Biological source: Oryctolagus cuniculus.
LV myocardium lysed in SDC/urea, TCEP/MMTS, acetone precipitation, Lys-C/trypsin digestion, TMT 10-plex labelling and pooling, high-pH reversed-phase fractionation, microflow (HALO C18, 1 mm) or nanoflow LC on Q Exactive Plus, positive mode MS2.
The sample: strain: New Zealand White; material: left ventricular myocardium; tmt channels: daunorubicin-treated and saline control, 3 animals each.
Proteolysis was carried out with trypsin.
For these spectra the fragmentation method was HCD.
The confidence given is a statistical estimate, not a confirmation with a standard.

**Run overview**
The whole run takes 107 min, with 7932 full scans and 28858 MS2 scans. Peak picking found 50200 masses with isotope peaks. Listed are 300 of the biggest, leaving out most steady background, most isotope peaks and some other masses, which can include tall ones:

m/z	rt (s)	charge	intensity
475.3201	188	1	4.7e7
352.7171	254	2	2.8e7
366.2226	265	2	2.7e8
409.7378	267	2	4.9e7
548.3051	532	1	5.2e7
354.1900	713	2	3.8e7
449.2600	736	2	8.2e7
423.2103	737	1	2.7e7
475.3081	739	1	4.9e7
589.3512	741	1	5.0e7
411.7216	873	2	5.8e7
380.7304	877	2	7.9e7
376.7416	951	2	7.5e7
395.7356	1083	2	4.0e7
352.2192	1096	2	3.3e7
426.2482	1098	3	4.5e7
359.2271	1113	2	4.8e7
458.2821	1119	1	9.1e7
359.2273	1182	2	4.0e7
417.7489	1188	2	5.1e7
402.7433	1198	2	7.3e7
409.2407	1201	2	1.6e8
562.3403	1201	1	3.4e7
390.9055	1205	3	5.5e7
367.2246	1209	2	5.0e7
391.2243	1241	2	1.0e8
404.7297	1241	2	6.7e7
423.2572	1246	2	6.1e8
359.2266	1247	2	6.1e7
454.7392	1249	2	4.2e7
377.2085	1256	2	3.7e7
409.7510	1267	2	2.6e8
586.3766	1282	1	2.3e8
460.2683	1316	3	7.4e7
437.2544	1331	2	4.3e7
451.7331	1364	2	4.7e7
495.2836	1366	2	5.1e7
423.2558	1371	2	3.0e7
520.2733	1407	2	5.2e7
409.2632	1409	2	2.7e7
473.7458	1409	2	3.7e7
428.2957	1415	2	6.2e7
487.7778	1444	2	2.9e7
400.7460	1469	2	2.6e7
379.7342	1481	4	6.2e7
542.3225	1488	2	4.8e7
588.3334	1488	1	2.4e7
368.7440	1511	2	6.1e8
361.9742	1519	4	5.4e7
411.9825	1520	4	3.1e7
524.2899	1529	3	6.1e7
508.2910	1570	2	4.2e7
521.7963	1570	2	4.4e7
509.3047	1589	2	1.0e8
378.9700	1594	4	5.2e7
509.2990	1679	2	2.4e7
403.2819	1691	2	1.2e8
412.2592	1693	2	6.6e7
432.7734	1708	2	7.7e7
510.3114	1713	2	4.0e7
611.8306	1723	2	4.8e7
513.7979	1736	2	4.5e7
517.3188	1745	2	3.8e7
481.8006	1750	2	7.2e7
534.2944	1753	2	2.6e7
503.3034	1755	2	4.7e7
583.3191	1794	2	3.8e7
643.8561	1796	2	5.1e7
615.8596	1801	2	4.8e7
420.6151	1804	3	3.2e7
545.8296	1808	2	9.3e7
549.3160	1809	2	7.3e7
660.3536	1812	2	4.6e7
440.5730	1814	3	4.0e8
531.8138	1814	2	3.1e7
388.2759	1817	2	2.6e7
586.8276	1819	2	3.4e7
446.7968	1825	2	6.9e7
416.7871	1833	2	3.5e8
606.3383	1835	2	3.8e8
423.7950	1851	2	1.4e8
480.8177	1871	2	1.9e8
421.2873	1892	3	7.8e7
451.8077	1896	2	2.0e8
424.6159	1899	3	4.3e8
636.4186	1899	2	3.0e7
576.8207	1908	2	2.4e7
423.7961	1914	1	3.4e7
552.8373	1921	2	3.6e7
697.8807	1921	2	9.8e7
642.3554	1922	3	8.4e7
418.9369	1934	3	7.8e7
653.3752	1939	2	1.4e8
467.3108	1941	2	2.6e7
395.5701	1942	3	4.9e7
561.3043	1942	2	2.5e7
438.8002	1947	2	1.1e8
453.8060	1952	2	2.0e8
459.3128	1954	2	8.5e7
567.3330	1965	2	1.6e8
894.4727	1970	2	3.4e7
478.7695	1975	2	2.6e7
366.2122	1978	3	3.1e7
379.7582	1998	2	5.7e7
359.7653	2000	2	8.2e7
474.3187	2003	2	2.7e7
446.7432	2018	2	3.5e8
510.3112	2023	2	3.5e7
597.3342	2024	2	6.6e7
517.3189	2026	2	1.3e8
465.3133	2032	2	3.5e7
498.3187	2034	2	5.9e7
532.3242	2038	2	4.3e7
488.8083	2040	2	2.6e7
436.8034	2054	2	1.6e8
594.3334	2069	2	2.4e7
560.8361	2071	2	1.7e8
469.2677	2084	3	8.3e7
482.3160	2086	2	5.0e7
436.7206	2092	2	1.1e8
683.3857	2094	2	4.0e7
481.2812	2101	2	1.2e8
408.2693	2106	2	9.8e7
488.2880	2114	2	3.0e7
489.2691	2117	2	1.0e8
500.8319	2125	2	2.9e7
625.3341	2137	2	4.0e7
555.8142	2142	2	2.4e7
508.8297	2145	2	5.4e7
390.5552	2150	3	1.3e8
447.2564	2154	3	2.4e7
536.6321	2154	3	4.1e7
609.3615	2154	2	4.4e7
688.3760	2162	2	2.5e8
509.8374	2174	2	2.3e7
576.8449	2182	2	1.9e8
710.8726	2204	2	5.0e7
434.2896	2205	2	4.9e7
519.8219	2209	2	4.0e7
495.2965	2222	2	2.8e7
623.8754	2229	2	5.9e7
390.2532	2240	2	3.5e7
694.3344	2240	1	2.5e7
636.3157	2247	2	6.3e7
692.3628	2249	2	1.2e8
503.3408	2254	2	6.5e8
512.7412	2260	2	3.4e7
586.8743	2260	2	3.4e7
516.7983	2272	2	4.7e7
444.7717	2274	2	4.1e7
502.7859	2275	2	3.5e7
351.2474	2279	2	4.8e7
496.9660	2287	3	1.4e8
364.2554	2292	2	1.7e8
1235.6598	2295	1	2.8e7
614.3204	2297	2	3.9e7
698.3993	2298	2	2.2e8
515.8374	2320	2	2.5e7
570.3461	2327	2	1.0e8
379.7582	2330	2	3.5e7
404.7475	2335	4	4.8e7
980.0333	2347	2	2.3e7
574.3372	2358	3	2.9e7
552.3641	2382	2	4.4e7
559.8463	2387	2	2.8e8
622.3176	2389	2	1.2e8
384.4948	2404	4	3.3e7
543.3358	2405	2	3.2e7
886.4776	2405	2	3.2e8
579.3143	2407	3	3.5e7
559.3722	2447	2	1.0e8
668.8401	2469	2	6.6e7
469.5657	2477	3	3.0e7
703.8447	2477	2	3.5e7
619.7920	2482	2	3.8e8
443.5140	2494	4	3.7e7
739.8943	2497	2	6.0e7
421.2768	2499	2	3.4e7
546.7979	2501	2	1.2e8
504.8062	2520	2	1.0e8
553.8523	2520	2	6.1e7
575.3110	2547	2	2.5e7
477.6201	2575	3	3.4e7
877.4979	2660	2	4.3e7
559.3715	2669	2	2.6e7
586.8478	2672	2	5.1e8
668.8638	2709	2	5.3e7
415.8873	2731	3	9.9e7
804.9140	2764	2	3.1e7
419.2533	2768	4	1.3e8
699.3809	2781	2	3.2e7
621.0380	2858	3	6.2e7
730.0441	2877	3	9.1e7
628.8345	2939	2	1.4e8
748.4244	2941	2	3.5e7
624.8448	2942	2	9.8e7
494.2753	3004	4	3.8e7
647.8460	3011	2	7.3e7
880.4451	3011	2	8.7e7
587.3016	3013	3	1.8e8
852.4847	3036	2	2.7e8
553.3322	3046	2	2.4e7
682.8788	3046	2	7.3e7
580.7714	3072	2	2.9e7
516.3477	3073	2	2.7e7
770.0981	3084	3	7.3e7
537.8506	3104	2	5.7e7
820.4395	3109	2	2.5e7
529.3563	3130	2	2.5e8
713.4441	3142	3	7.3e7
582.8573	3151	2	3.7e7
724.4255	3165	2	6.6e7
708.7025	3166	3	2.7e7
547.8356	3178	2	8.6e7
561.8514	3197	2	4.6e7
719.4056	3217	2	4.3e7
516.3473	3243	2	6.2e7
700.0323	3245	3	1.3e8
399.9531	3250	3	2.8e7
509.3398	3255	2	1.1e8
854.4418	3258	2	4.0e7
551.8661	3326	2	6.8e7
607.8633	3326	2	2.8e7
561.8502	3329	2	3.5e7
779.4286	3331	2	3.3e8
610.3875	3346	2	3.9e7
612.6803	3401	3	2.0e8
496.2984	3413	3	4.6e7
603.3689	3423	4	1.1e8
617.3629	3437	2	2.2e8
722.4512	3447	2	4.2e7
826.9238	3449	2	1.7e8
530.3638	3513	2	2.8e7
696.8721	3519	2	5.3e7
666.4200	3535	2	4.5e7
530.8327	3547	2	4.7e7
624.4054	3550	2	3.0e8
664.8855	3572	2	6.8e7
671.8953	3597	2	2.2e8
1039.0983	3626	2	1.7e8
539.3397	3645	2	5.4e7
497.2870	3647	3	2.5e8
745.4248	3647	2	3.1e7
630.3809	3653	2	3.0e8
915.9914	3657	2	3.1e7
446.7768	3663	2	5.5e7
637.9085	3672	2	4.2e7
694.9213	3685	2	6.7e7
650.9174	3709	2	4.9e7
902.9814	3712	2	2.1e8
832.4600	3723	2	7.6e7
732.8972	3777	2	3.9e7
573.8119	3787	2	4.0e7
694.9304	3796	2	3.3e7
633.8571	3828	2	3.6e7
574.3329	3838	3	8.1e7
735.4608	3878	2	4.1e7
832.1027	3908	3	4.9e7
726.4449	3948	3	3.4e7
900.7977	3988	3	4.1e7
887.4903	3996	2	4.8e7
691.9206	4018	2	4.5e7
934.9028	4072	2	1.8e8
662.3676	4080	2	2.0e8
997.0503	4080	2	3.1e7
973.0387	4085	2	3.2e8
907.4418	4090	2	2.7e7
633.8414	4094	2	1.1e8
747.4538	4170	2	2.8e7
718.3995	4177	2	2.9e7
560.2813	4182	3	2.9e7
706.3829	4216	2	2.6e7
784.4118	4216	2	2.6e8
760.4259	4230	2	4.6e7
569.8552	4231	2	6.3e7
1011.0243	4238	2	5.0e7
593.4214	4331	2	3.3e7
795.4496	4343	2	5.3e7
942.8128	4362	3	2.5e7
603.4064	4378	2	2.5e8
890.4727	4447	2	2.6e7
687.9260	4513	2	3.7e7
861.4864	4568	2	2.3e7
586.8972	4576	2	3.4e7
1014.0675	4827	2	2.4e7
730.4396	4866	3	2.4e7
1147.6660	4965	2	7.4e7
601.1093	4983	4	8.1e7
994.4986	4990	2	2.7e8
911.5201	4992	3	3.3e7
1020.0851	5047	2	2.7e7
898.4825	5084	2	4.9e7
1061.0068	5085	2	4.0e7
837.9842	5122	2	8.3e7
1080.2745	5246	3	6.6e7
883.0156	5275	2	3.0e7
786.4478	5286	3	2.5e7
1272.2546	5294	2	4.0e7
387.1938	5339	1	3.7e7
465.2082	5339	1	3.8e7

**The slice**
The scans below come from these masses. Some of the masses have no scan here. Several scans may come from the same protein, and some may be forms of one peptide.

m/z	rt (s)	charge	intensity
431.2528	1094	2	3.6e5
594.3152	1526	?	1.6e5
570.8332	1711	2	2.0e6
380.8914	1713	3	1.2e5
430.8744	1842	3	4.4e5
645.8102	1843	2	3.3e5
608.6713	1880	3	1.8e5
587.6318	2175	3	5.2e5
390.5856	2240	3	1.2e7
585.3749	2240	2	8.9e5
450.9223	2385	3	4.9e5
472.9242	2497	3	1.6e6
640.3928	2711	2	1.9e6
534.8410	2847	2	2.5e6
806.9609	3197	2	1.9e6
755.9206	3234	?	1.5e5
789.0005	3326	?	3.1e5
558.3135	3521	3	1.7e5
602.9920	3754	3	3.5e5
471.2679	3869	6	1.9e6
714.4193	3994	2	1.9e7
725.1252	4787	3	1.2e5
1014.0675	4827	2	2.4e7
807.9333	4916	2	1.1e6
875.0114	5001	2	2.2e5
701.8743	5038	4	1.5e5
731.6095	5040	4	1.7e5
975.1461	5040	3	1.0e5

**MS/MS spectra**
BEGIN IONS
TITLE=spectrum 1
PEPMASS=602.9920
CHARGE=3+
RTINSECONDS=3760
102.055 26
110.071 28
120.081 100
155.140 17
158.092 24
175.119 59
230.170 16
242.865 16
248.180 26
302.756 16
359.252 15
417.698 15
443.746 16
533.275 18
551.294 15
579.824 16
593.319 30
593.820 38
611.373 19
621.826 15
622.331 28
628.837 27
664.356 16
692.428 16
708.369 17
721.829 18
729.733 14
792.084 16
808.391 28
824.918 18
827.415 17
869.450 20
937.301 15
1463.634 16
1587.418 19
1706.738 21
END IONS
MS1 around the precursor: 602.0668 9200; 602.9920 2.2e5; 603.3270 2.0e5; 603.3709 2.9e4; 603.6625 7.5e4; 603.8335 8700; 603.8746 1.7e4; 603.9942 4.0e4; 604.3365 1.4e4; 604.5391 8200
Identified fragments:
- 175.12: y1 +R
- 551.29: y5
- 622.33: y6 +A
- 808.39: y8 +GE
- 443.75: b5 2+
- 593.32: b8 2+ +LGE
- 628.84: b9 2+ +A
- 664.36: b10 2+ +A
- 158.09: y1-NH3
- 611.37: b3-NH3
- 869.45: b5-NH3
- 102.06: E immonium
- 120.08: F immonium
- 230.17: intact tag
- 593.82: b8 2+ M+1
Shortlist:
1) [TMT6plex]-ELREELGEAASAFR: 90%
From: U8 snoRNA-decapping enzyme (NUDT16, G1SEE8)

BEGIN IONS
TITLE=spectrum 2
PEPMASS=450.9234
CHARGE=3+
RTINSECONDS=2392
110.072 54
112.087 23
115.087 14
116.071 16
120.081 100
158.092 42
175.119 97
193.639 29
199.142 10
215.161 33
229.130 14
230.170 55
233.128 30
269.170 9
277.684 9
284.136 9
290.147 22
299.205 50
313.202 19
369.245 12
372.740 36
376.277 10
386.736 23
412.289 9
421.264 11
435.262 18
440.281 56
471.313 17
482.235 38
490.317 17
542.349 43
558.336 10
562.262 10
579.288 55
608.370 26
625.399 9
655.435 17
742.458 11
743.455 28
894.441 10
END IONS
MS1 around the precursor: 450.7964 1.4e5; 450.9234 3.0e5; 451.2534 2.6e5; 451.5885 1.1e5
Identified fragments:
- 175.12: y1 +R
- 482.24: y4 +YGS
- 579.29: y5 +P
- 290.15: y5 2+
- 894.44: y8 +PAF
- 193.64: b1 2+ +[TMT6plex]-R
- 277.68: b3 2+ +AP
- 625.40: b4 +A
- 313.20: b4 2+
- 386.74: b5 2+ +F
- 435.26: b6 2+ +P
- 158.09: y1-NH3
- 562.26: y5-NH3
- 440.28: b2-NH3
- 269.17: b3-NH3 2+
- 608.37: b4-NH3
- 112.09: R-NH3 immonium
- 120.08: F immonium
- 230.17: intact tag
Shortlist:
1) [TMT6plex]-RAPAFPYGSR: 99%
From: Sodium/potassium-transporting ATPase subunit beta (ATP1B4, G1SKS2)

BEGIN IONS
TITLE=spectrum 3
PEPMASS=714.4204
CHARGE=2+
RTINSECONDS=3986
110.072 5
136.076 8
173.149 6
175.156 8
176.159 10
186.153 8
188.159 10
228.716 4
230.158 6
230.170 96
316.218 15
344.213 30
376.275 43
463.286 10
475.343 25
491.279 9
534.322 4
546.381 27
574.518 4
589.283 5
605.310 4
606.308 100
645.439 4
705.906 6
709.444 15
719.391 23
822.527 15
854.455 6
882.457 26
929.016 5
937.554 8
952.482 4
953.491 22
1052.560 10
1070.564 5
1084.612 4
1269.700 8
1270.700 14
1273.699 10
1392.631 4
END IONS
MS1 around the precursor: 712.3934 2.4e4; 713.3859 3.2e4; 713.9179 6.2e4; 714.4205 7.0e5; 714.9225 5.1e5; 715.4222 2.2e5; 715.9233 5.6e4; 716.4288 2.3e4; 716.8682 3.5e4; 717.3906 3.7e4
Identified fragments:
- 376.28: y1 +K[TMT6plex]
- 475.34: y2 +V
- 546.38: y3 +A
- 709.44: y4 +Y
- 822.53: y5 +I
- 937.55: y6 +D
- 1084.61: y7 +F
- 344.21: b1 +[TMT6plex]-N
- 491.28: b2 +F
- 606.31: b3 +D
- 719.39: b4 +I
- 882.46: b5 +Y
- 953.49: b6 +A
- 1052.56: b7 +V
- 589.28: b3-NH3
- 316.22: a1
- 463.29: a2
- 854.46: a5
- 705.91: prec-NH3 2+
- 136.08: Y immonium
- 230.17: intact tag
Shortlist:
1) [TMT6plex]-NFDIYAVK[TMT6plex]: 99%
From: Hydroxysteroid dehydrogenase-like protein 2 (HSDL2, G1TCE9)

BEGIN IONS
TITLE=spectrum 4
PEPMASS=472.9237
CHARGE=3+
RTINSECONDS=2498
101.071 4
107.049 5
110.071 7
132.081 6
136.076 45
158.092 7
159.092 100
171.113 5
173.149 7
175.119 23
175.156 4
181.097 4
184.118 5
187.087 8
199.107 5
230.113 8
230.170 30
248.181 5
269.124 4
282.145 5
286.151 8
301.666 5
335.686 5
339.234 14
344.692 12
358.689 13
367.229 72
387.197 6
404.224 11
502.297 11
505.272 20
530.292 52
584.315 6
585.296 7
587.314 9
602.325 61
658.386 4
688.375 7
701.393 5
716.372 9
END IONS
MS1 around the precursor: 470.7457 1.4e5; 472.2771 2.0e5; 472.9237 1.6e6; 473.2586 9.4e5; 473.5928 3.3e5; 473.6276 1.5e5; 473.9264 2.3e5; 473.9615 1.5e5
Identified fragments:
- 175.12: y1 +R
- 404.22: y3 +TQ
- 505.27: y4 +T
- 602.33: y5 +P
- 301.67: y5 2+
- 701.39: y6 +V
- 367.23: b1 +[TMT6plex]-H
- 184.12: b1 2+
- 530.29: b2 +Y
- 716.37: b3 +W
- 358.69: b3 2+
- 158.09: y1-NH3
- 286.15: y2-NH3
- 387.20: y3-NH3
- 584.32: y5-H2O
- 585.30: y5-NH3
- 339.23: a1
- 502.30: a2
- 688.38: a3
- 171.11: internal-PT-CO
- 181.10: internal-PT-H2O
- 199.11: internal-PT
- 230.11: internal-TQ
- 101.07: Q immonium
- 110.07: H immonium
- 136.08: Y immonium
- 159.09: W immonium
- 230.17: intact tag
Shortlist:
1) [TMT6plex]-HYWVPTTQR: 99%
From: Acyl-coenzyme A thioesterase 8 (ACOT8, A0A5F9CUP4)

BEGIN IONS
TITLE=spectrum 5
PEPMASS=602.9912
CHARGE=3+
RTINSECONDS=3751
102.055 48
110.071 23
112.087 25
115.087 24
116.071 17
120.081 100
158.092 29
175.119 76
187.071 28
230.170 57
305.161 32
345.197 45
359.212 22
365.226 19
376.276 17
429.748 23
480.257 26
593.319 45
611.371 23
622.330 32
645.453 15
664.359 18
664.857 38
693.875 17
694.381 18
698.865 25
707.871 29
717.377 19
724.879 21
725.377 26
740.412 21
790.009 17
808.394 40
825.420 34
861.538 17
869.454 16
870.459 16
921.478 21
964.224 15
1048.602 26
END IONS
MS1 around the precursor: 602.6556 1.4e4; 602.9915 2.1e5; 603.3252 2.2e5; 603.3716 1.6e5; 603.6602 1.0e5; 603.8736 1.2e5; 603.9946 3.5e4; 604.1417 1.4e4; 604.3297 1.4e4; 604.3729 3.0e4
Same precursor as scan 1 and at about the same time. Recurring here: scan 1's b8 2+, b10 2+, y1, y6 and y8.
Identified fragments:
- 175.12: y1 +R
- 480.26: y4 +SAF
- 622.33: y6 +AA
- 808.39: y8 +GE
- 921.48: y9 +L
- 724.88: y13 2+
- 359.21: b1 +[TMT6plex]-E
- 593.32: b8 2+
- 664.36: b10 2+ +AA
- 707.87: b11 2+ +S
- 158.09: y1-NH3
- 305.16: y2-NH3
- 611.37: b3-NH3
- 740.41: b4-NH3
- 869.45: b5-NH3
- 698.87: b11-H2O 2+
- 187.07: internal-GE
- 102.06: E immonium
- 112.09: R-NH3 immonium
- 120.08: F immonium
- 230.17: intact tag
- 725.38: y13 2+ M+1
- 870.46: b5-NH3 M+1
Shortlist:
1) [TMT6plex]-ELREELGEAASAFR: 99%
From: U8 snoRNA-decapping enzyme (NUDT16, G1SEE8)

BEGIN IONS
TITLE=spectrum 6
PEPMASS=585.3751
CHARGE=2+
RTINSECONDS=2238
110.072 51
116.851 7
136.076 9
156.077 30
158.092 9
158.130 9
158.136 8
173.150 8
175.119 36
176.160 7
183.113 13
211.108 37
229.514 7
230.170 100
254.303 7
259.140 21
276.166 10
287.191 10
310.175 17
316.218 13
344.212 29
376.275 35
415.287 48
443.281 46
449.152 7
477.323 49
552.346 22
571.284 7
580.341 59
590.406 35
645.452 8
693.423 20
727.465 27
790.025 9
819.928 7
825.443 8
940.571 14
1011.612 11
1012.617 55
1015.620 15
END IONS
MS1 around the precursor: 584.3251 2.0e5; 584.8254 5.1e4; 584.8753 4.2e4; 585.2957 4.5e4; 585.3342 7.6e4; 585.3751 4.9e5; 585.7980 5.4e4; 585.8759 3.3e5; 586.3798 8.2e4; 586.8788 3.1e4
Identified fragments:
- 376.28: y1 +K[TMT6plex]
- 477.32: y2 +T
- 590.41: y3 +L
- 727.47: y4 +H
- 287.19: b1 +[TMT6plex]-G
- 344.21: b2 +G
- 443.28: b3 +V
- 580.34: b4 +H
- 693.42: b5 +L
- 316.22: a2
- 415.29: a3
- 552.35: a4
- 110.07: H immonium
- 230.17: intact tag
Shortlist:
1) [TMT6plex]-GGVHLTK[TMT6plex]: 85%
From: Succinate--CoA ligase [GDP-forming] subunit beta, mitochondrial (SUCLG2, A0A5F9D3E7)

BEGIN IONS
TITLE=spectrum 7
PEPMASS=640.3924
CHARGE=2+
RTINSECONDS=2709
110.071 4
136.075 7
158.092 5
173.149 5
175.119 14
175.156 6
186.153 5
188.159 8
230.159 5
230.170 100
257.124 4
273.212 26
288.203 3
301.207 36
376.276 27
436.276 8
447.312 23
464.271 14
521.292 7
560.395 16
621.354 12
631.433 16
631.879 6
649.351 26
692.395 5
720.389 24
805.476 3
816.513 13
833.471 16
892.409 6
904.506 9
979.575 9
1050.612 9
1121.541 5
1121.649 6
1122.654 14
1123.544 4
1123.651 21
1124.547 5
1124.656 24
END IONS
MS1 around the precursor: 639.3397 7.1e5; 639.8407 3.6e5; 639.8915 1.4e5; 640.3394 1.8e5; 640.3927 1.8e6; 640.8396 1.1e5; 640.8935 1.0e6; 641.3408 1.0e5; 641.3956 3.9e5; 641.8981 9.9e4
Identified fragments:
- 376.28: y1 +K[TMT6plex]
- 447.31: y2 +A
- 560.40: y3 +L
- 631.43: y4 +A
- 816.51: y6 +GQ
- 979.58: y7 +Y
- 301.21: b1 +[TMT6plex]-A
- 464.27: b2 +Y
- 521.29: b3 +G
- 649.35: b4 +Q
- 720.39: b5 +A
- 833.47: b6 +L
- 904.51: b7 +A
- 273.21: a1
- 436.28: a2
- 621.35: a4
- 692.40: a5
- 805.48: a6
- 631.88: prec-NH3 2+
- 257.12: internal-GQA
- 136.08: Y immonium
- 230.17: intact tag
Shortlist:
1) [TMT6plex]-AYGQALAK[TMT6plex]: 99%
From: Transketolase (TKT, G1TAH7)

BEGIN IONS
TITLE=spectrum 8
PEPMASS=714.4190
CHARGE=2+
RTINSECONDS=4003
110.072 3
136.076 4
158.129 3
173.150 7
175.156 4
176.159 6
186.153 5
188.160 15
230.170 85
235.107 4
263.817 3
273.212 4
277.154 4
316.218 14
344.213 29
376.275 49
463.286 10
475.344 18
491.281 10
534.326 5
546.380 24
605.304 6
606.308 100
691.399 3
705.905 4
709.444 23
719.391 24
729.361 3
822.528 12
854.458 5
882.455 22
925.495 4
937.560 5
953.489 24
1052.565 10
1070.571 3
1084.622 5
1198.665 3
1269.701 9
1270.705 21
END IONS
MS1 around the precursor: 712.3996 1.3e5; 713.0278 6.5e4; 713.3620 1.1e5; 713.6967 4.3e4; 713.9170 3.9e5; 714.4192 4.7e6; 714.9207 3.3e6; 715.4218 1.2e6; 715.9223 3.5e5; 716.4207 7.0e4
Same precursor as scan 3 and at about the same time. Recurring here: that scan's b7, y1, y2, y3, y4, y5, y6 and y7.
Identified fragments:
- 376.28: y1 +K[TMT6plex]
- 475.34: y2 +V
- 546.38: y3 +A
- 709.44: y4 +Y
- 822.53: y5 +I
- 937.56: y6 +D
- 1084.62: y7 +F
- 344.21: b1 +[TMT6plex]-N
- 491.28: b2 +F
- 606.31: b3 +D
- 719.39: b4 +I
- 882.46: b5 +Y
- 953.49: b6 +A
- 1052.57: b7 +V
- 316.22: a1
- 463.29: a2
- 691.40: a4
- 854.46: a5
- 925.50: a6
- 705.91: prec-NH3 2+
- 235.11: internal-YA
- 277.15: internal-IY
- 136.08: Y immonium
- 230.17: intact tag
Shortlist:
1) [TMT6plex]-NFDIYAVK[TMT6plex]: 99%
From: Hydroxysteroid dehydrogenase-like protein 2 (HSDL2, G1TCE9)

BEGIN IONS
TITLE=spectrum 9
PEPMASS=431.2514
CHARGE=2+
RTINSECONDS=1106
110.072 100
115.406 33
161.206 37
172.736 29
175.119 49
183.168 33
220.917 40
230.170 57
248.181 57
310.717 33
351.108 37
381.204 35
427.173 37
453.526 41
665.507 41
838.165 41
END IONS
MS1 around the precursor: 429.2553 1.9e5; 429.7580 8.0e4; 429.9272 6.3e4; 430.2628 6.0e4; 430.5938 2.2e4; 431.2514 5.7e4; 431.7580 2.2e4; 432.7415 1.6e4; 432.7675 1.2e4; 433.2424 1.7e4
Identified fragments: no assignments
Shortlist: unassigned

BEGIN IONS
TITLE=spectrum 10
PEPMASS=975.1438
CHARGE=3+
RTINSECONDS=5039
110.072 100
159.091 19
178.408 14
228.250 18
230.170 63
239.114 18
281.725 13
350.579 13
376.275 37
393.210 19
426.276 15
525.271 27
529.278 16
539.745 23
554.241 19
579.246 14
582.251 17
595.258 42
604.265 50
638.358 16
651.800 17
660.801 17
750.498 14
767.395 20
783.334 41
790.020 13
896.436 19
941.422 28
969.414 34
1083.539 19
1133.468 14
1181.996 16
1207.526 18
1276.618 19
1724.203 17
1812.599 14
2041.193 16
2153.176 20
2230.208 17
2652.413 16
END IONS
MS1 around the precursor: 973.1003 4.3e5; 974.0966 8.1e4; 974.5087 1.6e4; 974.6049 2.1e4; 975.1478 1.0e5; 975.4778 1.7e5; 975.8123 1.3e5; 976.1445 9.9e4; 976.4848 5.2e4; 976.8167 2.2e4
Identified fragments:
- 376.28: y1 +K[TMT6plex]
- 525.27: y2 +C[Methylthio]
- 638.36: y3 +L
- 767.40: y4 +E
- 896.44: y5 +E
- 1276.62: y9
- 579.25: b3 +[TMT6plex]-C[Methylthio]EA
- 783.33: b5 +FG
- 969.41: b6 +W
- 1207.53: b8 +HT
- 604.27: b8 2+
- 660.80: b9 2+ +I
- 595.26: b8-H2O 2+
- 651.80: b9-H2O 2+
- 941.42: a6
- 239.11: internal-HT
- 110.07: H immonium
- 159.09: W immonium
- 230.17: intact tag
Shortlist:
1) [TMT6plex]-C[Methylthio]EAFGWHTIIVDGHSVEELC[Methylthio]K[TMT6plex]: 99%
From: Transketolase (TKT, G1TAH7)

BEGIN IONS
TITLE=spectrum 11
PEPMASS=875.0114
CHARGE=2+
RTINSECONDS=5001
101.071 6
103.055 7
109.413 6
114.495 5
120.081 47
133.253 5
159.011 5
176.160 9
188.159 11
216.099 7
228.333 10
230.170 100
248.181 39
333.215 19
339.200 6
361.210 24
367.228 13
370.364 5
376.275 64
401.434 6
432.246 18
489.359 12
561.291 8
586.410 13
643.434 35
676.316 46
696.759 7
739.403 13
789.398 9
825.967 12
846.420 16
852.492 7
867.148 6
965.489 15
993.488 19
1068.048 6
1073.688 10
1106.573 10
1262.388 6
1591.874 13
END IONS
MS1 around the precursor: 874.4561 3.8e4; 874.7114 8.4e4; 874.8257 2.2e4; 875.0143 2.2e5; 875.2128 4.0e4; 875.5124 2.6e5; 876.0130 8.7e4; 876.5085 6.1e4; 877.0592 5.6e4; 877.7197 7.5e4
Identified fragments:
- 376.28: y1 +K[TMT6plex]
- 489.36: y2 +L
- 586.41: y3 +P
- 643.43: y4 +G
- 1073.69: y8
- 361.21: b1 +[TMT6plex]-M
- 432.25: b2 +A
- 561.29: b3 +E
- 676.32: b4 +N[Deamidated]
- 789.40: b5 +L
- 846.42: b6 +G
- 993.49: b7 +F
- 1106.57: b8 +L
- 333.22: a1
- 965.49: a7
- 120.08: F immonium
- 230.17: intact tag
Shortlist:
1) [TMT6plex]-MAEN[Deamidated]LGFLGPLK[TMT6plex]: 90%
From: Succinate--CoA ligase [GDP-forming] subunit beta, mitochondrial (SUCLG2, A0A5F9D3E7)

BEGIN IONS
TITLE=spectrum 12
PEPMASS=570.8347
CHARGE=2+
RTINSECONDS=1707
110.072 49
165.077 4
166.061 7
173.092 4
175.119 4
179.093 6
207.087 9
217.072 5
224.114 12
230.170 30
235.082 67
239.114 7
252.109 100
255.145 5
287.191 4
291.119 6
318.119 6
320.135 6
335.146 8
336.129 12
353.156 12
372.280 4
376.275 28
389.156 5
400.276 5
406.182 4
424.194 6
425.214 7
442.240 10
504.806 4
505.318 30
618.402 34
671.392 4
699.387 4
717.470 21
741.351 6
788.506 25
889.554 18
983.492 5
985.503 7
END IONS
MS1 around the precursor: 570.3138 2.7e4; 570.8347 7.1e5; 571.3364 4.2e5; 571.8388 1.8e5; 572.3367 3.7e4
Identified fragments:
- 376.28: y1 +K[TMT6plex]
- 505.32: y2 +E
- 618.40: y3 +L
- 717.47: y4 +V
- 788.51: y5 +A
- 889.55: y6 +T
- 252.11: b2 +NH
- 353.16: b3 +T
- 424.19: b4 +A
- 504.81: y7-H2O 2+
- 235.08: b2-NH3
- 335.15: b3-H2O
- 336.13: b3-NH3
- 406.18: b4-H2O
- 224.11: a2
- 173.09: internal-TA
- 239.11: internal-HT
- 110.07: H immonium
- 230.17: intact tag
Shortlist:
1) NHTAVLEK[TMT6plex]: 99%
From: C1q domain-containing protein (LOC100352491, G1TZA1)

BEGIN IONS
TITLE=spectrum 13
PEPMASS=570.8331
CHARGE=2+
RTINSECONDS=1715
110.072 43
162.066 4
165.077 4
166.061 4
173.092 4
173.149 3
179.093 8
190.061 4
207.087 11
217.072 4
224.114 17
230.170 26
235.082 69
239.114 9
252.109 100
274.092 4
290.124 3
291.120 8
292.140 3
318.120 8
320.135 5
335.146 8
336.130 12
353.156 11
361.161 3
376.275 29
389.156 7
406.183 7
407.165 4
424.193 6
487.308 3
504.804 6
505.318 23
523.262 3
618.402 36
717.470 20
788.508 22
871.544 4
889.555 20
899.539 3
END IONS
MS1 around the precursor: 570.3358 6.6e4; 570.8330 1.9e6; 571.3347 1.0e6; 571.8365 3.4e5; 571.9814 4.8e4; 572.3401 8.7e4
Same precursor as scan 12 and at about the same time. The peaks in common include scan 12's b3, b4, y1, y2, y3, y4, y5 and y6.
Identified fragments:
- 376.28: y1 +K[TMT6plex]
- 505.32: y2 +E
- 618.40: y3 +L
- 717.47: y4 +V
- 788.51: y5 +A
- 889.56: y6 +T
- 252.11: b2 +NH
- 353.16: b3 +T
- 424.19: b4 +A
- 523.26: b5 +V
- 487.31: y2-H2O
- 871.54: y6-H2O
- 504.80: y7-H2O 2+
- 235.08: b2-NH3
- 335.15: b3-H2O
- 336.13: b3-NH3
- 406.18: b4-H2O
- 407.17: b4-NH3
- 224.11: a2
- 173.09: internal-TA
- 239.11: internal-HT
- 110.07: H immonium
- 230.17: intact tag
Shortlist:
1) NHTAVLEK[TMT6plex]: 99%
From: C1q domain-containing protein (LOC100352491, G1TZA1)

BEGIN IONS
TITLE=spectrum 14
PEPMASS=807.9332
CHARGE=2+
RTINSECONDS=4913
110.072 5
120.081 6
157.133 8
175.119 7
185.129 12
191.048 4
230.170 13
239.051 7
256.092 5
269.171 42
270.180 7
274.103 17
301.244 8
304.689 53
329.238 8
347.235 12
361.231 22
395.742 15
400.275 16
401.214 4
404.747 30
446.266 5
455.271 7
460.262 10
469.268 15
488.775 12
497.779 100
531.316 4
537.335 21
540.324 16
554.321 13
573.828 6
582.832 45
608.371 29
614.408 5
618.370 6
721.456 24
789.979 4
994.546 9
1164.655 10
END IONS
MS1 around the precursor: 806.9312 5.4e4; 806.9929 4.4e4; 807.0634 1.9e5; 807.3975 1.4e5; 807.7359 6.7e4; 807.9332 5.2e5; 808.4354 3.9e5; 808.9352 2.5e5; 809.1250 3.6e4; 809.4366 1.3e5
Identified fragments:
- 239.05: y2 +AC[Methylthio]
- 329.24: b1 +[TMT6plex]-V
- 400.28: b2 +A
- 537.34: b3 +H
- 608.37: b4 +A
- 721.46: b5 +L
- 469.27: b7 2+ +SE
- 994.55: b8 +G
- 497.78: b8 2+
- 554.32: b9 2+ +L
- 1164.66: b10 +G
- 582.83: b10 2+
- 460.26: b7-H2O 2+
- 488.78: b8-H2O 2+
- 573.83: b10-H2O 2+
- 301.24: a1
- 157.13: internal-AL-CO
- 185.13: internal-AL
- 256.09: internal-SEG-H2O
- 270.18: internal-LGV
- 274.10: internal-SEG
- 110.07: H immonium
- 230.17: intact tag
Shortlist:
1) [TMT6plex]-VAHALSEGLGVIAC[Methylthio]: 99%
From: Triosephosphate isomerase (TPI1, P00939)

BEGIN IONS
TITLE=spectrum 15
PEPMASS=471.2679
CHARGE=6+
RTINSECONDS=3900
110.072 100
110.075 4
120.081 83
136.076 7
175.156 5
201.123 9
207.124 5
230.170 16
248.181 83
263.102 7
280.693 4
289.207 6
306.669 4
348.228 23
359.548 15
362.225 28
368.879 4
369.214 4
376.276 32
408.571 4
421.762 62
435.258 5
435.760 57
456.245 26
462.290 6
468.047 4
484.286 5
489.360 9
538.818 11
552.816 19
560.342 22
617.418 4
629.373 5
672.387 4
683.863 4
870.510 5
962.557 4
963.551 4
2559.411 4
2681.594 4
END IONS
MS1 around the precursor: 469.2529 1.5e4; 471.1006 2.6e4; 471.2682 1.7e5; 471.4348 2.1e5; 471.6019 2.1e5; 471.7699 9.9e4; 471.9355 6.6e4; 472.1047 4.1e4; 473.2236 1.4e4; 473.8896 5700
Identified fragments: no assignments
Shortlist: no peptide assigned

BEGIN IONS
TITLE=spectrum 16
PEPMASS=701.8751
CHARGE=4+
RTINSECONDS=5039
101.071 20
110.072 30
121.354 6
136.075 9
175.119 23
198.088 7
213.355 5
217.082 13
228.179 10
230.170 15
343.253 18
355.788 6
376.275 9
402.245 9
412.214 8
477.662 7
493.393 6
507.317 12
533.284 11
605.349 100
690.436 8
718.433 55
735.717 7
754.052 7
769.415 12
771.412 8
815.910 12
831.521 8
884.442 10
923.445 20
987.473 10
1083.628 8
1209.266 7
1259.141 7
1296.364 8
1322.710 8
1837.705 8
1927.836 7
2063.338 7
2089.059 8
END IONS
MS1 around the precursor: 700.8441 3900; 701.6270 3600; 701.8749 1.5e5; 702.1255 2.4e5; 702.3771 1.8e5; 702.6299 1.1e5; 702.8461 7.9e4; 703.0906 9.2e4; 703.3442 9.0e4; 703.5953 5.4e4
Identified fragments:
- 175.12: y1 +R
- 402.25: y3 +NI
- 533.28: y4 +M
- 769.42: y6 +VH
- 884.44: y7 +D
- 923.45: y15 2+
- 987.47: y16 2+ +Q
- 343.25: b1 +[TMT6plex]-L
- 605.35: b3 +FD
- 718.43: b4 +L
- 831.52: b5 +I
- 1259.14: b19 2+
- 690.44: a4
- 217.08: internal-SE
- 101.07: Q immonium
- 110.07: H immonium
- 136.08: Y immonium
- 230.17: intact tag
Shortlist:
1) [TMT6plex]-LFDLIQSELYTRPDDVHMNIR: 99%
From: RanBD1 domain-containing protein (G1SEW3)

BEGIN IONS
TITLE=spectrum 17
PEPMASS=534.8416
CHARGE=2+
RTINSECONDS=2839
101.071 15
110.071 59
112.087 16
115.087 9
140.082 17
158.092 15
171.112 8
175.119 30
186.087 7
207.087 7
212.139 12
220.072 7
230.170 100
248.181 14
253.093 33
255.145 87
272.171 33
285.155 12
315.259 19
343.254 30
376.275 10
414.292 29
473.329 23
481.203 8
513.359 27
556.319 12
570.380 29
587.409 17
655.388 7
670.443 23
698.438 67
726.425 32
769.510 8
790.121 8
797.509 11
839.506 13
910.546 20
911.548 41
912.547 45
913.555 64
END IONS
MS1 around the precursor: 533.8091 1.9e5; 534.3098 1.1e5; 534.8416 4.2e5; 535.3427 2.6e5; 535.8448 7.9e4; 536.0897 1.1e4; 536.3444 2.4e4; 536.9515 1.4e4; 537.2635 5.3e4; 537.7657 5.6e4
Identified fragments:
- 175.12: y1 +R
- 272.17: y2 +P
- 556.32: y5 +GQV
- 655.39: y6 +V
- 726.43: y7 +A
- 343.25: b1 +[TMT6plex]-L
- 414.29: b2 +A
- 513.36: b3 +V
- 570.38: b4 +G
- 698.44: b5 +Q
- 797.51: b6 +V
- 158.09: y1-NH3
- 255.15: y2-NH3
- 315.26: a1
- 670.44: a5
- 769.51: a6
- 171.11: internal-AV
- 186.09: internal-GQ
- 285.16: internal-VGQ
- 101.07: Q immonium
- 112.09: R-NH3 immonium
- 230.17: intact tag
Shortlist:
1) [TMT6plex]-LAVGQVPR: 99%
From: Transketolase (TKT, G1TAH7)

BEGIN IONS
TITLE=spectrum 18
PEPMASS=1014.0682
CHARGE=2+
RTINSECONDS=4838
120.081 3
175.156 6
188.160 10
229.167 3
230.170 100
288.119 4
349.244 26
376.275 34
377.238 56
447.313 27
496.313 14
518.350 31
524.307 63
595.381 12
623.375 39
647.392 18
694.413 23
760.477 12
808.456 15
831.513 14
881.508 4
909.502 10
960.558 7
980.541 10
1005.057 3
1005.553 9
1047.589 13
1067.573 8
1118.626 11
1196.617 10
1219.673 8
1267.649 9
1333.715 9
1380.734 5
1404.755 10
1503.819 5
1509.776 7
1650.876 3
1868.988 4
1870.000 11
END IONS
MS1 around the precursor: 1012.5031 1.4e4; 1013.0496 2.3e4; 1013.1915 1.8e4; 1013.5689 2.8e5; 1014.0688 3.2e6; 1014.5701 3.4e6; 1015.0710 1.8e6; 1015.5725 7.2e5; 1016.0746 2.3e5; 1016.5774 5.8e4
Identified fragments:
- 376.28: y1 +K[TMT6plex]
- 447.31: y2 +A
- 518.35: y3 +A
- 647.39: y4 +E
- 760.48: y5 +L
- 831.51: y6 +A
- 960.56: y7 +E
- 1047.59: y8 +S
- 1118.63: y9 +A
- 1219.67: y10 +T
- 1333.72: y11 +N
- 1404.76: y12 +A
- 1503.82: y13 +V
- 1650.88: y14 +F
- 377.24: b1 +[TMT6plex]-F
- 524.31: b2 +F
- 623.38: b3 +V
- 694.41: b4 +A
- 808.46: b5 +N
- 909.50: b6 +T
- 980.54: b7 +A
- 1067.57: b8 +S
- 1196.62: b9 +E
- 1267.65: b10 +A
- 1380.73: b11 +L
- 1509.78: b12 +E
- 349.24: a1
- 496.31: a2
- 595.38: a3
- 881.51: a6
- 1005.06: prec-H2O 2+
- 1005.55: prec-NH3 2+
- 288.12: internal-ASE
- 120.08: F immonium
- 230.17: intact tag
Shortlist:
1) [TMT6plex]-FFVANTASEALEAAK[TMT6plex]: 99%
From: Succinate--CoA ligase [GDP-forming] subunit beta, mitochondrial (SUCLG2, A0A5F9D3E7)

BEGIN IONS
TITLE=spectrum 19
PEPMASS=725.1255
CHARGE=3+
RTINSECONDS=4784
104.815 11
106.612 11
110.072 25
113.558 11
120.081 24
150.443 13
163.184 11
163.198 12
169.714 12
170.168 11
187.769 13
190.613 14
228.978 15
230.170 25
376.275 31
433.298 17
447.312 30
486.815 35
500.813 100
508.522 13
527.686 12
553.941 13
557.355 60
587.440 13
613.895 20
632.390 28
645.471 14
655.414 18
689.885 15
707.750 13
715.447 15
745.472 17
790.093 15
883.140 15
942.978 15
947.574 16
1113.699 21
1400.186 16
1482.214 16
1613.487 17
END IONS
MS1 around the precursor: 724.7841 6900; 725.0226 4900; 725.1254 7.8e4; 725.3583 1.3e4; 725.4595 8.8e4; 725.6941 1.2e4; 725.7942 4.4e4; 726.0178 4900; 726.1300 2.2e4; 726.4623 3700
Identified fragments:
- 376.28: y1 +K[TMT6plex]
- 447.31: y2 +A
- 632.39: y4 +NA
- 745.47: y5 +L
- 947.57: y7 +TT
- 500.81: b5 2+
- 1113.70: b6 +L
- 557.36: b6 2+
- 613.90: b7 2+ +I
- 655.41: b8-H2O 2+
- 230.17: intact tag
Shortlist:
1) [TMT6plex]-K[TMT6plex]NLGELITTLNAAK[TMT6plex]: 99%
From: Triosephosphate isomerase (TPI1, P00939)

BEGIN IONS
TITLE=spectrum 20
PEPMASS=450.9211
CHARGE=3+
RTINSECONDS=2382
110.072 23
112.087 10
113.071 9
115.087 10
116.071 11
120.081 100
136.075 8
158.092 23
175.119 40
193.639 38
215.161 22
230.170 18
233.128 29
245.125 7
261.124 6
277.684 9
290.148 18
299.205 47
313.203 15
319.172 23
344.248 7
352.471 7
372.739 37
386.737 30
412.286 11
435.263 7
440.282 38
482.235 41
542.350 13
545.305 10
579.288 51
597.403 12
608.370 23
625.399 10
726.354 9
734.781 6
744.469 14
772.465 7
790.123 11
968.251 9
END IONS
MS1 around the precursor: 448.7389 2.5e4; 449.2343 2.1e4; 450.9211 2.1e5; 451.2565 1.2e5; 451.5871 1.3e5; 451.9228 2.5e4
The same precursor as scan 2 and at about the same time. The peaks in common include that scan's b4, b4 2+, b5 2+, b6 2+, y1, y4, y5 and y5 2+.
Identified fragments:
- 175.12: y1 +R
- 319.17: y3 +GS
- 482.24: y4 +Y
- 579.29: y5 +P
- 290.15: y5 2+
- 726.35: y6 +F
- 193.64: b1 2+ +[TMT6plex]-R
- 277.68: b3 2+ +AP
- 625.40: b4 +A
- 313.20: b4 2+
- 772.47: b5 +F
- 386.74: b5 2+
- 435.26: b6 2+ +P
- 545.31: b8 2+ +YG
- 158.09: y1-NH3
- 245.13: y2-NH3
- 440.28: b2-NH3
- 608.37: b4-NH3
- 597.40: a4
- 744.47: a5
- 233.13: internal-PY-CO
- 261.12: internal-PY
- 112.09: R-NH3 immonium
- 120.08: F immonium
- 136.08: Y immonium
- 230.17: intact tag
Shortlist:
1) [TMT6plex]-RAPAFPYGSR: 99%
From: Sodium/potassium-transporting ATPase subunit beta (ATP1B4, G1SKS2)

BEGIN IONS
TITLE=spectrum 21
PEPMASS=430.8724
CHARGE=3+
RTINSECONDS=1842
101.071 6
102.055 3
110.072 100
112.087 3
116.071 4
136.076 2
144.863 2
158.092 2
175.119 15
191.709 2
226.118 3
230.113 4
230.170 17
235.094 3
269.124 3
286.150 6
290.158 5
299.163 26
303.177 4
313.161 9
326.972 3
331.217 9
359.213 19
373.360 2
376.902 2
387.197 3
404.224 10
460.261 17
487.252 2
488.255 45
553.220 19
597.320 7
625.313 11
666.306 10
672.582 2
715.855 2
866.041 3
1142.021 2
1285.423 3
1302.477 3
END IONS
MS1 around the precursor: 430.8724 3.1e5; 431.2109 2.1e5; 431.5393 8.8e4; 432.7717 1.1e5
Identified fragments:
- 175.12: y1 +R
- 303.18: y2 +Q
- 404.22: y3 +T
- 553.22: y4 +C[Methylthio]
- 666.31: y5 +L
- 359.21: b1 +[TMT6plex]-E
- 488.26: b2 +E
- 625.31: b3 +H
- 313.16: b3 2+
- 158.09: y1-NH3
- 286.15: y2-NH3
- 387.20: y3-NH3
- 331.22: a1
- 460.26: a2
- 597.32: a3
- 230.11: internal-TQ
- 101.07: Q immonium
- 102.06: E immonium
- 110.07: H immonium
- 112.09: R-NH3 immonium
- 230.17: intact tag
Shortlist:
1) [TMT6plex]-EEHLC[Methylthio]TQR: 90%
From: Chromosome 1 open reading frame 43 (C1orf43, A0A5F9DP16)

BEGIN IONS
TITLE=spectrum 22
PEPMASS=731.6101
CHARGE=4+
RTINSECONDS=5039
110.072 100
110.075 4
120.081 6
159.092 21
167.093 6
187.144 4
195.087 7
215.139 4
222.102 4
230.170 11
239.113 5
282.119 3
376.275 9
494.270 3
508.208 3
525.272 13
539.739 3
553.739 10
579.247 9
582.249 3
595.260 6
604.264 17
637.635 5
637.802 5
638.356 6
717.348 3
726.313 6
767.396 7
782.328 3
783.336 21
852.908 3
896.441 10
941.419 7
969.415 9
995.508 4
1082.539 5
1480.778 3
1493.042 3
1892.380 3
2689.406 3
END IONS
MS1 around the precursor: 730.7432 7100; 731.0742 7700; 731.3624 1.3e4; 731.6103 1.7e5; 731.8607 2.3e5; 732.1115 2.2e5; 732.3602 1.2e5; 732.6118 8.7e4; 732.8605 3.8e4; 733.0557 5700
Same neutral mass as scan 10, at another charge and at about the same time. The peaks in common include that scan's b5, b6, b8 2+, y1, y2, y3, y4 and y5.
Identified fragments:
- 376.28: y1 +K[TMT6plex]
- 525.27: y2 +C[Methylthio]
- 638.36: y3 +L
- 767.40: y4 +E
- 896.44: y5 +E
- 995.51: y6 +V
- 1082.54: y7 +S
- 508.21: b2 +[TMT6plex]-C[Methylthio]E
- 579.25: b3 +A
- 726.31: b4 +F
- 783.34: b5 +G
- 969.42: b6 +W
- 553.74: b7 2+ +H
- 604.26: b8 2+ +T
- 717.35: b10 2+ +II
- 852.91: b13 2+ +VDG
- 595.26: b8-H2O 2+
- 941.42: a6
- 167.09: internal-GH-CO
- 187.14: internal-TI-CO
- 195.09: internal-GH
- 215.14: internal-TI
- 239.11: internal-HT
- 282.12: internal-GHS
- 110.07: H immonium
- 120.08: F immonium
- 159.09: W immonium
- 230.17: intact tag
Shortlist:
1) [TMT6plex]-C[Methylthio]EAFGWHTIIVDGHSVEELC[Methylthio]K[TMT6plex]: 99%
From: Transketolase (TKT, G1TAH7)

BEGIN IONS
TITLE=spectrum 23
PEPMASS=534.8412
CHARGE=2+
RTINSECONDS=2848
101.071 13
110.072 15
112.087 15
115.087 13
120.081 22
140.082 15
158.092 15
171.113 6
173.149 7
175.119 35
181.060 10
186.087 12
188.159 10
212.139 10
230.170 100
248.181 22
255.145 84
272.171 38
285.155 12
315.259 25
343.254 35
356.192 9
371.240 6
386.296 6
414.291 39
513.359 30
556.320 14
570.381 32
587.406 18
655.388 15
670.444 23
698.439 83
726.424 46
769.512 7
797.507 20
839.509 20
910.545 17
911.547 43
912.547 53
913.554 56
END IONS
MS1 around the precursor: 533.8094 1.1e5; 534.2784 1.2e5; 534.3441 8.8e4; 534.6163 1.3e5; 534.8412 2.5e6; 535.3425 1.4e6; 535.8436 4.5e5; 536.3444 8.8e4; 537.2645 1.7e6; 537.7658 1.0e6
The same precursor as scan 17 and at about the same time. Shared peaks include scan 17's b4, b5, b6, y1, y2, y5, y6 and y7.
Identified fragments:
- 175.12: y1 +R
- 272.17: y2 +P
- 371.24: y3 +V
- 556.32: y5 +GQ
- 655.39: y6 +V
- 726.42: y7 +A
- 343.25: b1 +[TMT6plex]-L
- 414.29: b2 +A
- 513.36: b3 +V
- 570.38: b4 +G
- 698.44: b5 +Q
- 797.51: b6 +V
- 158.09: y1-NH3
- 255.15: y2-NH3
- 315.26: a1
- 386.30: a2
- 670.44: a5
- 769.51: a6
- 171.11: internal-AV
- 186.09: internal-GQ
- 285.16: internal-VGQ
- 356.19: internal-AVGQ
- 101.07: Q immonium
- 112.09: R-NH3 immonium
- 230.17: intact tag
Shortlist:
1) [TMT6plex]-LAVGQVPR: 99%
From: Transketolase (TKT, G1TAH7)

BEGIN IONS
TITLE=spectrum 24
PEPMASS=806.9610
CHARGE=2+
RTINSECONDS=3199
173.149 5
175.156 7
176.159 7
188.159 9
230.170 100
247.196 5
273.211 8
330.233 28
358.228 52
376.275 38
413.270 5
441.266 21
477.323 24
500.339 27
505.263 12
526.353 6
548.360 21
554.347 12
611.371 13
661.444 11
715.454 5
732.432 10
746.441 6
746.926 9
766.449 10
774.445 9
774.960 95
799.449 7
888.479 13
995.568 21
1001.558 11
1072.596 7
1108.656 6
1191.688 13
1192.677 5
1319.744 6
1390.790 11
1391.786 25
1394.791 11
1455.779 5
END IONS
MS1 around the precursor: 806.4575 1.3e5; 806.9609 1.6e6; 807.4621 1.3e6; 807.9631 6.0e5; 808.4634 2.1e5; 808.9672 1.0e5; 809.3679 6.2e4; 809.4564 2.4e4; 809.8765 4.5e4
Identified fragments:
- 376.28: y1 +K[TMT6plex]
- 477.32: y2 +T
- 548.36: y3 +A
- 661.44: y4 +L
- 995.57: y7 +GYN
- 1108.66: y8 +I
- 358.23: b1 +[TMT6plex]-Q
- 505.26: b2 +M[Oxidation]
- 1191.69: y9-CH4SO
- 441.27: b2-CH4SO
- 554.35: b3-CH4SO
- 611.37: b4-CH4SO
- 888.48: b6-CH4SO
- 1001.56: b7-CH4SO
- 1072.60: b8-CH4SO
- 330.23: a1
- 774.96: prec-CH4SO 2+
- 230.17: intact tag
Shortlist:
1) [TMT6plex]-QM[Oxidation]IGYNLATK[TMT6plex]: 99%
From: Succinate--CoA ligase [GDP-forming] subunit beta, mitochondrial (SUCLG2, A0A5F9D3E7)

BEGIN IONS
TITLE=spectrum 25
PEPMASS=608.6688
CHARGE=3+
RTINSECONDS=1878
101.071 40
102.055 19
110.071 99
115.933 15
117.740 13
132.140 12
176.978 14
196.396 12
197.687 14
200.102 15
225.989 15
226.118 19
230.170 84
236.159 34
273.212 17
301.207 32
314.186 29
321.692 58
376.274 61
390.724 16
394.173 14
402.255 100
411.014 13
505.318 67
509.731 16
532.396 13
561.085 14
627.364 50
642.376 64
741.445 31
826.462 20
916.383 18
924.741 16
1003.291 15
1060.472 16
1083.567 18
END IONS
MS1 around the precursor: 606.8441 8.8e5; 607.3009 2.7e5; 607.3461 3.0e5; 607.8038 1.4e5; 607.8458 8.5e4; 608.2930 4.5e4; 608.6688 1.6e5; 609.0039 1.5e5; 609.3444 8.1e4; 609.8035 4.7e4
Identified fragments:
- 376.27: y1 +K[TMT6plex]
- 505.32: y2 +E
- 642.38: y3 +H
- 321.69: y3 2+
- 741.45: y4 +V
- 301.21: b1 +[TMT6plex]-A
- 402.26: b2 +T
- 627.36: b4 +PQ
- 826.46: b6 +QA
- 1083.57: b8 +QE
- 273.21: a1
- 200.10: internal-QA
- 226.12: internal-PQ
- 101.07: Q immonium
- 102.06: E immonium
- 110.07: H immonium
- 230.17: intact tag
Shortlist:
1) [TMT6plex]-ATPQQAQEVHEK[TMT6plex]: 90%
From: Triosephosphate isomerase (TPI1, P00939)

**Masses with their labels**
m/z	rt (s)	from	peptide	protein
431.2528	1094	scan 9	unknown	-
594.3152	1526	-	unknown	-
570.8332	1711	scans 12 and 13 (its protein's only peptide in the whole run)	NHTAVLEK[TMT6plex]	C1q domain-containing protein (G1TZA1) (rests on one peptide)
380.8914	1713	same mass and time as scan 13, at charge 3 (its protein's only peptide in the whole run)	NHTAVLEK[TMT6plex]	C1q domain-containing protein (G1TZA1) (rests on one peptide)
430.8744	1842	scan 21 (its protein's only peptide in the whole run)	[TMT6plex]-EEHLC[Methylthio]TQR	C1orf43 (rests on one peptide)
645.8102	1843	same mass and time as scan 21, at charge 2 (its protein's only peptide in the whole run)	[TMT6plex]-EEHLC[Methylthio]TQR	C1orf43 (rests on one peptide)
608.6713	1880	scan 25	[TMT6plex]-ATPQQAQEVHEK[TMT6plex]	TPI1
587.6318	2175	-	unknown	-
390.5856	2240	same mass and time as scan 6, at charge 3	[TMT6plex]-GGVHLTK[TMT6plex]	SUCLG2
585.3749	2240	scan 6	[TMT6plex]-GGVHLTK[TMT6plex]	SUCLG2
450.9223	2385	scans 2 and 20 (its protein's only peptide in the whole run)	[TMT6plex]-RAPAFPYGSR	ATP1B4 (rests on one peptide)
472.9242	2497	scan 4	[TMT6plex]-HYWVPTTQR	ACOT8
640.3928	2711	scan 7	[TMT6plex]-AYGQALAK[TMT6plex]	TKT
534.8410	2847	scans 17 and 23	[TMT6plex]-LAVGQVPR	TKT
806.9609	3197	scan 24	[TMT6plex]-QM[Oxidation]IGYNLATK[TMT6plex]	SUCLG2
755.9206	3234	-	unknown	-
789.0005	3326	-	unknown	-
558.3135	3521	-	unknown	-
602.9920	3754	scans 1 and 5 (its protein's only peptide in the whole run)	[TMT6plex]-ELREELGEAASAFR	NUDT16 (rests on one peptide)
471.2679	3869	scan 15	unknown	-
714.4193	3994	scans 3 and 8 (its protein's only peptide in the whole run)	[TMT6plex]-NFDIYAVK[TMT6plex]	HSDL2 (rests on one peptide)
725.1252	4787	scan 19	[TMT6plex]-K[TMT6plex]NLGELITTLNAAK[TMT6plex]	TPI1
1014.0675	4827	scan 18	[TMT6plex]-FFVANTASEALEAAK[TMT6plex]	SUCLG2
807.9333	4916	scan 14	[TMT6plex]-VAHALSEGLGVIAC[Methylthio]	TPI1
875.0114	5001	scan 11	[TMT6plex]-MAEN[Deamidated]LGFLGPLK[TMT6plex]	SUCLG2
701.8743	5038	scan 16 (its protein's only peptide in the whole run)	[TMT6plex]-LFDLIQSELYTRPDDVHMNIR	RanBD1 domain-containing protein (G1SEW3) (rests on one peptide)
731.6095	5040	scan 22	[TMT6plex]-C[Methylthio]EAFGWHTIIVDGHSVEELC[Methylthio]K[TMT6plex]	TKT
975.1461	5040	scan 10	[TMT6plex]-C[Methylthio]EAFGWHTIIVDGHSVEELC[Methylthio]K[TMT6plex]	TKT

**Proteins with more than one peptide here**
- Scans 6, 11, 18 and 24: 4 peptides of Succinate--CoA ligase [GDP-forming] subunit beta, mitochondrial (SUCLG2, A0A5F9D3E7). These scans cover residues 59-73, 102-108, 130-139 and 218-229 of its 443 residues.
- Scans 7, 10, 17, 22 and 23: 3 peptides of Transketolase (TKT, G1TAH7). These scans cover residues 206-226, 320-327 and 587-594 of its 623 residues.
- Scans 14, 19 and 25: 3 peptides of Triosephosphate isomerase (TPI1, P00939). These scans cover residues 20-33, 114-127 and 177-188 of its 249 residues.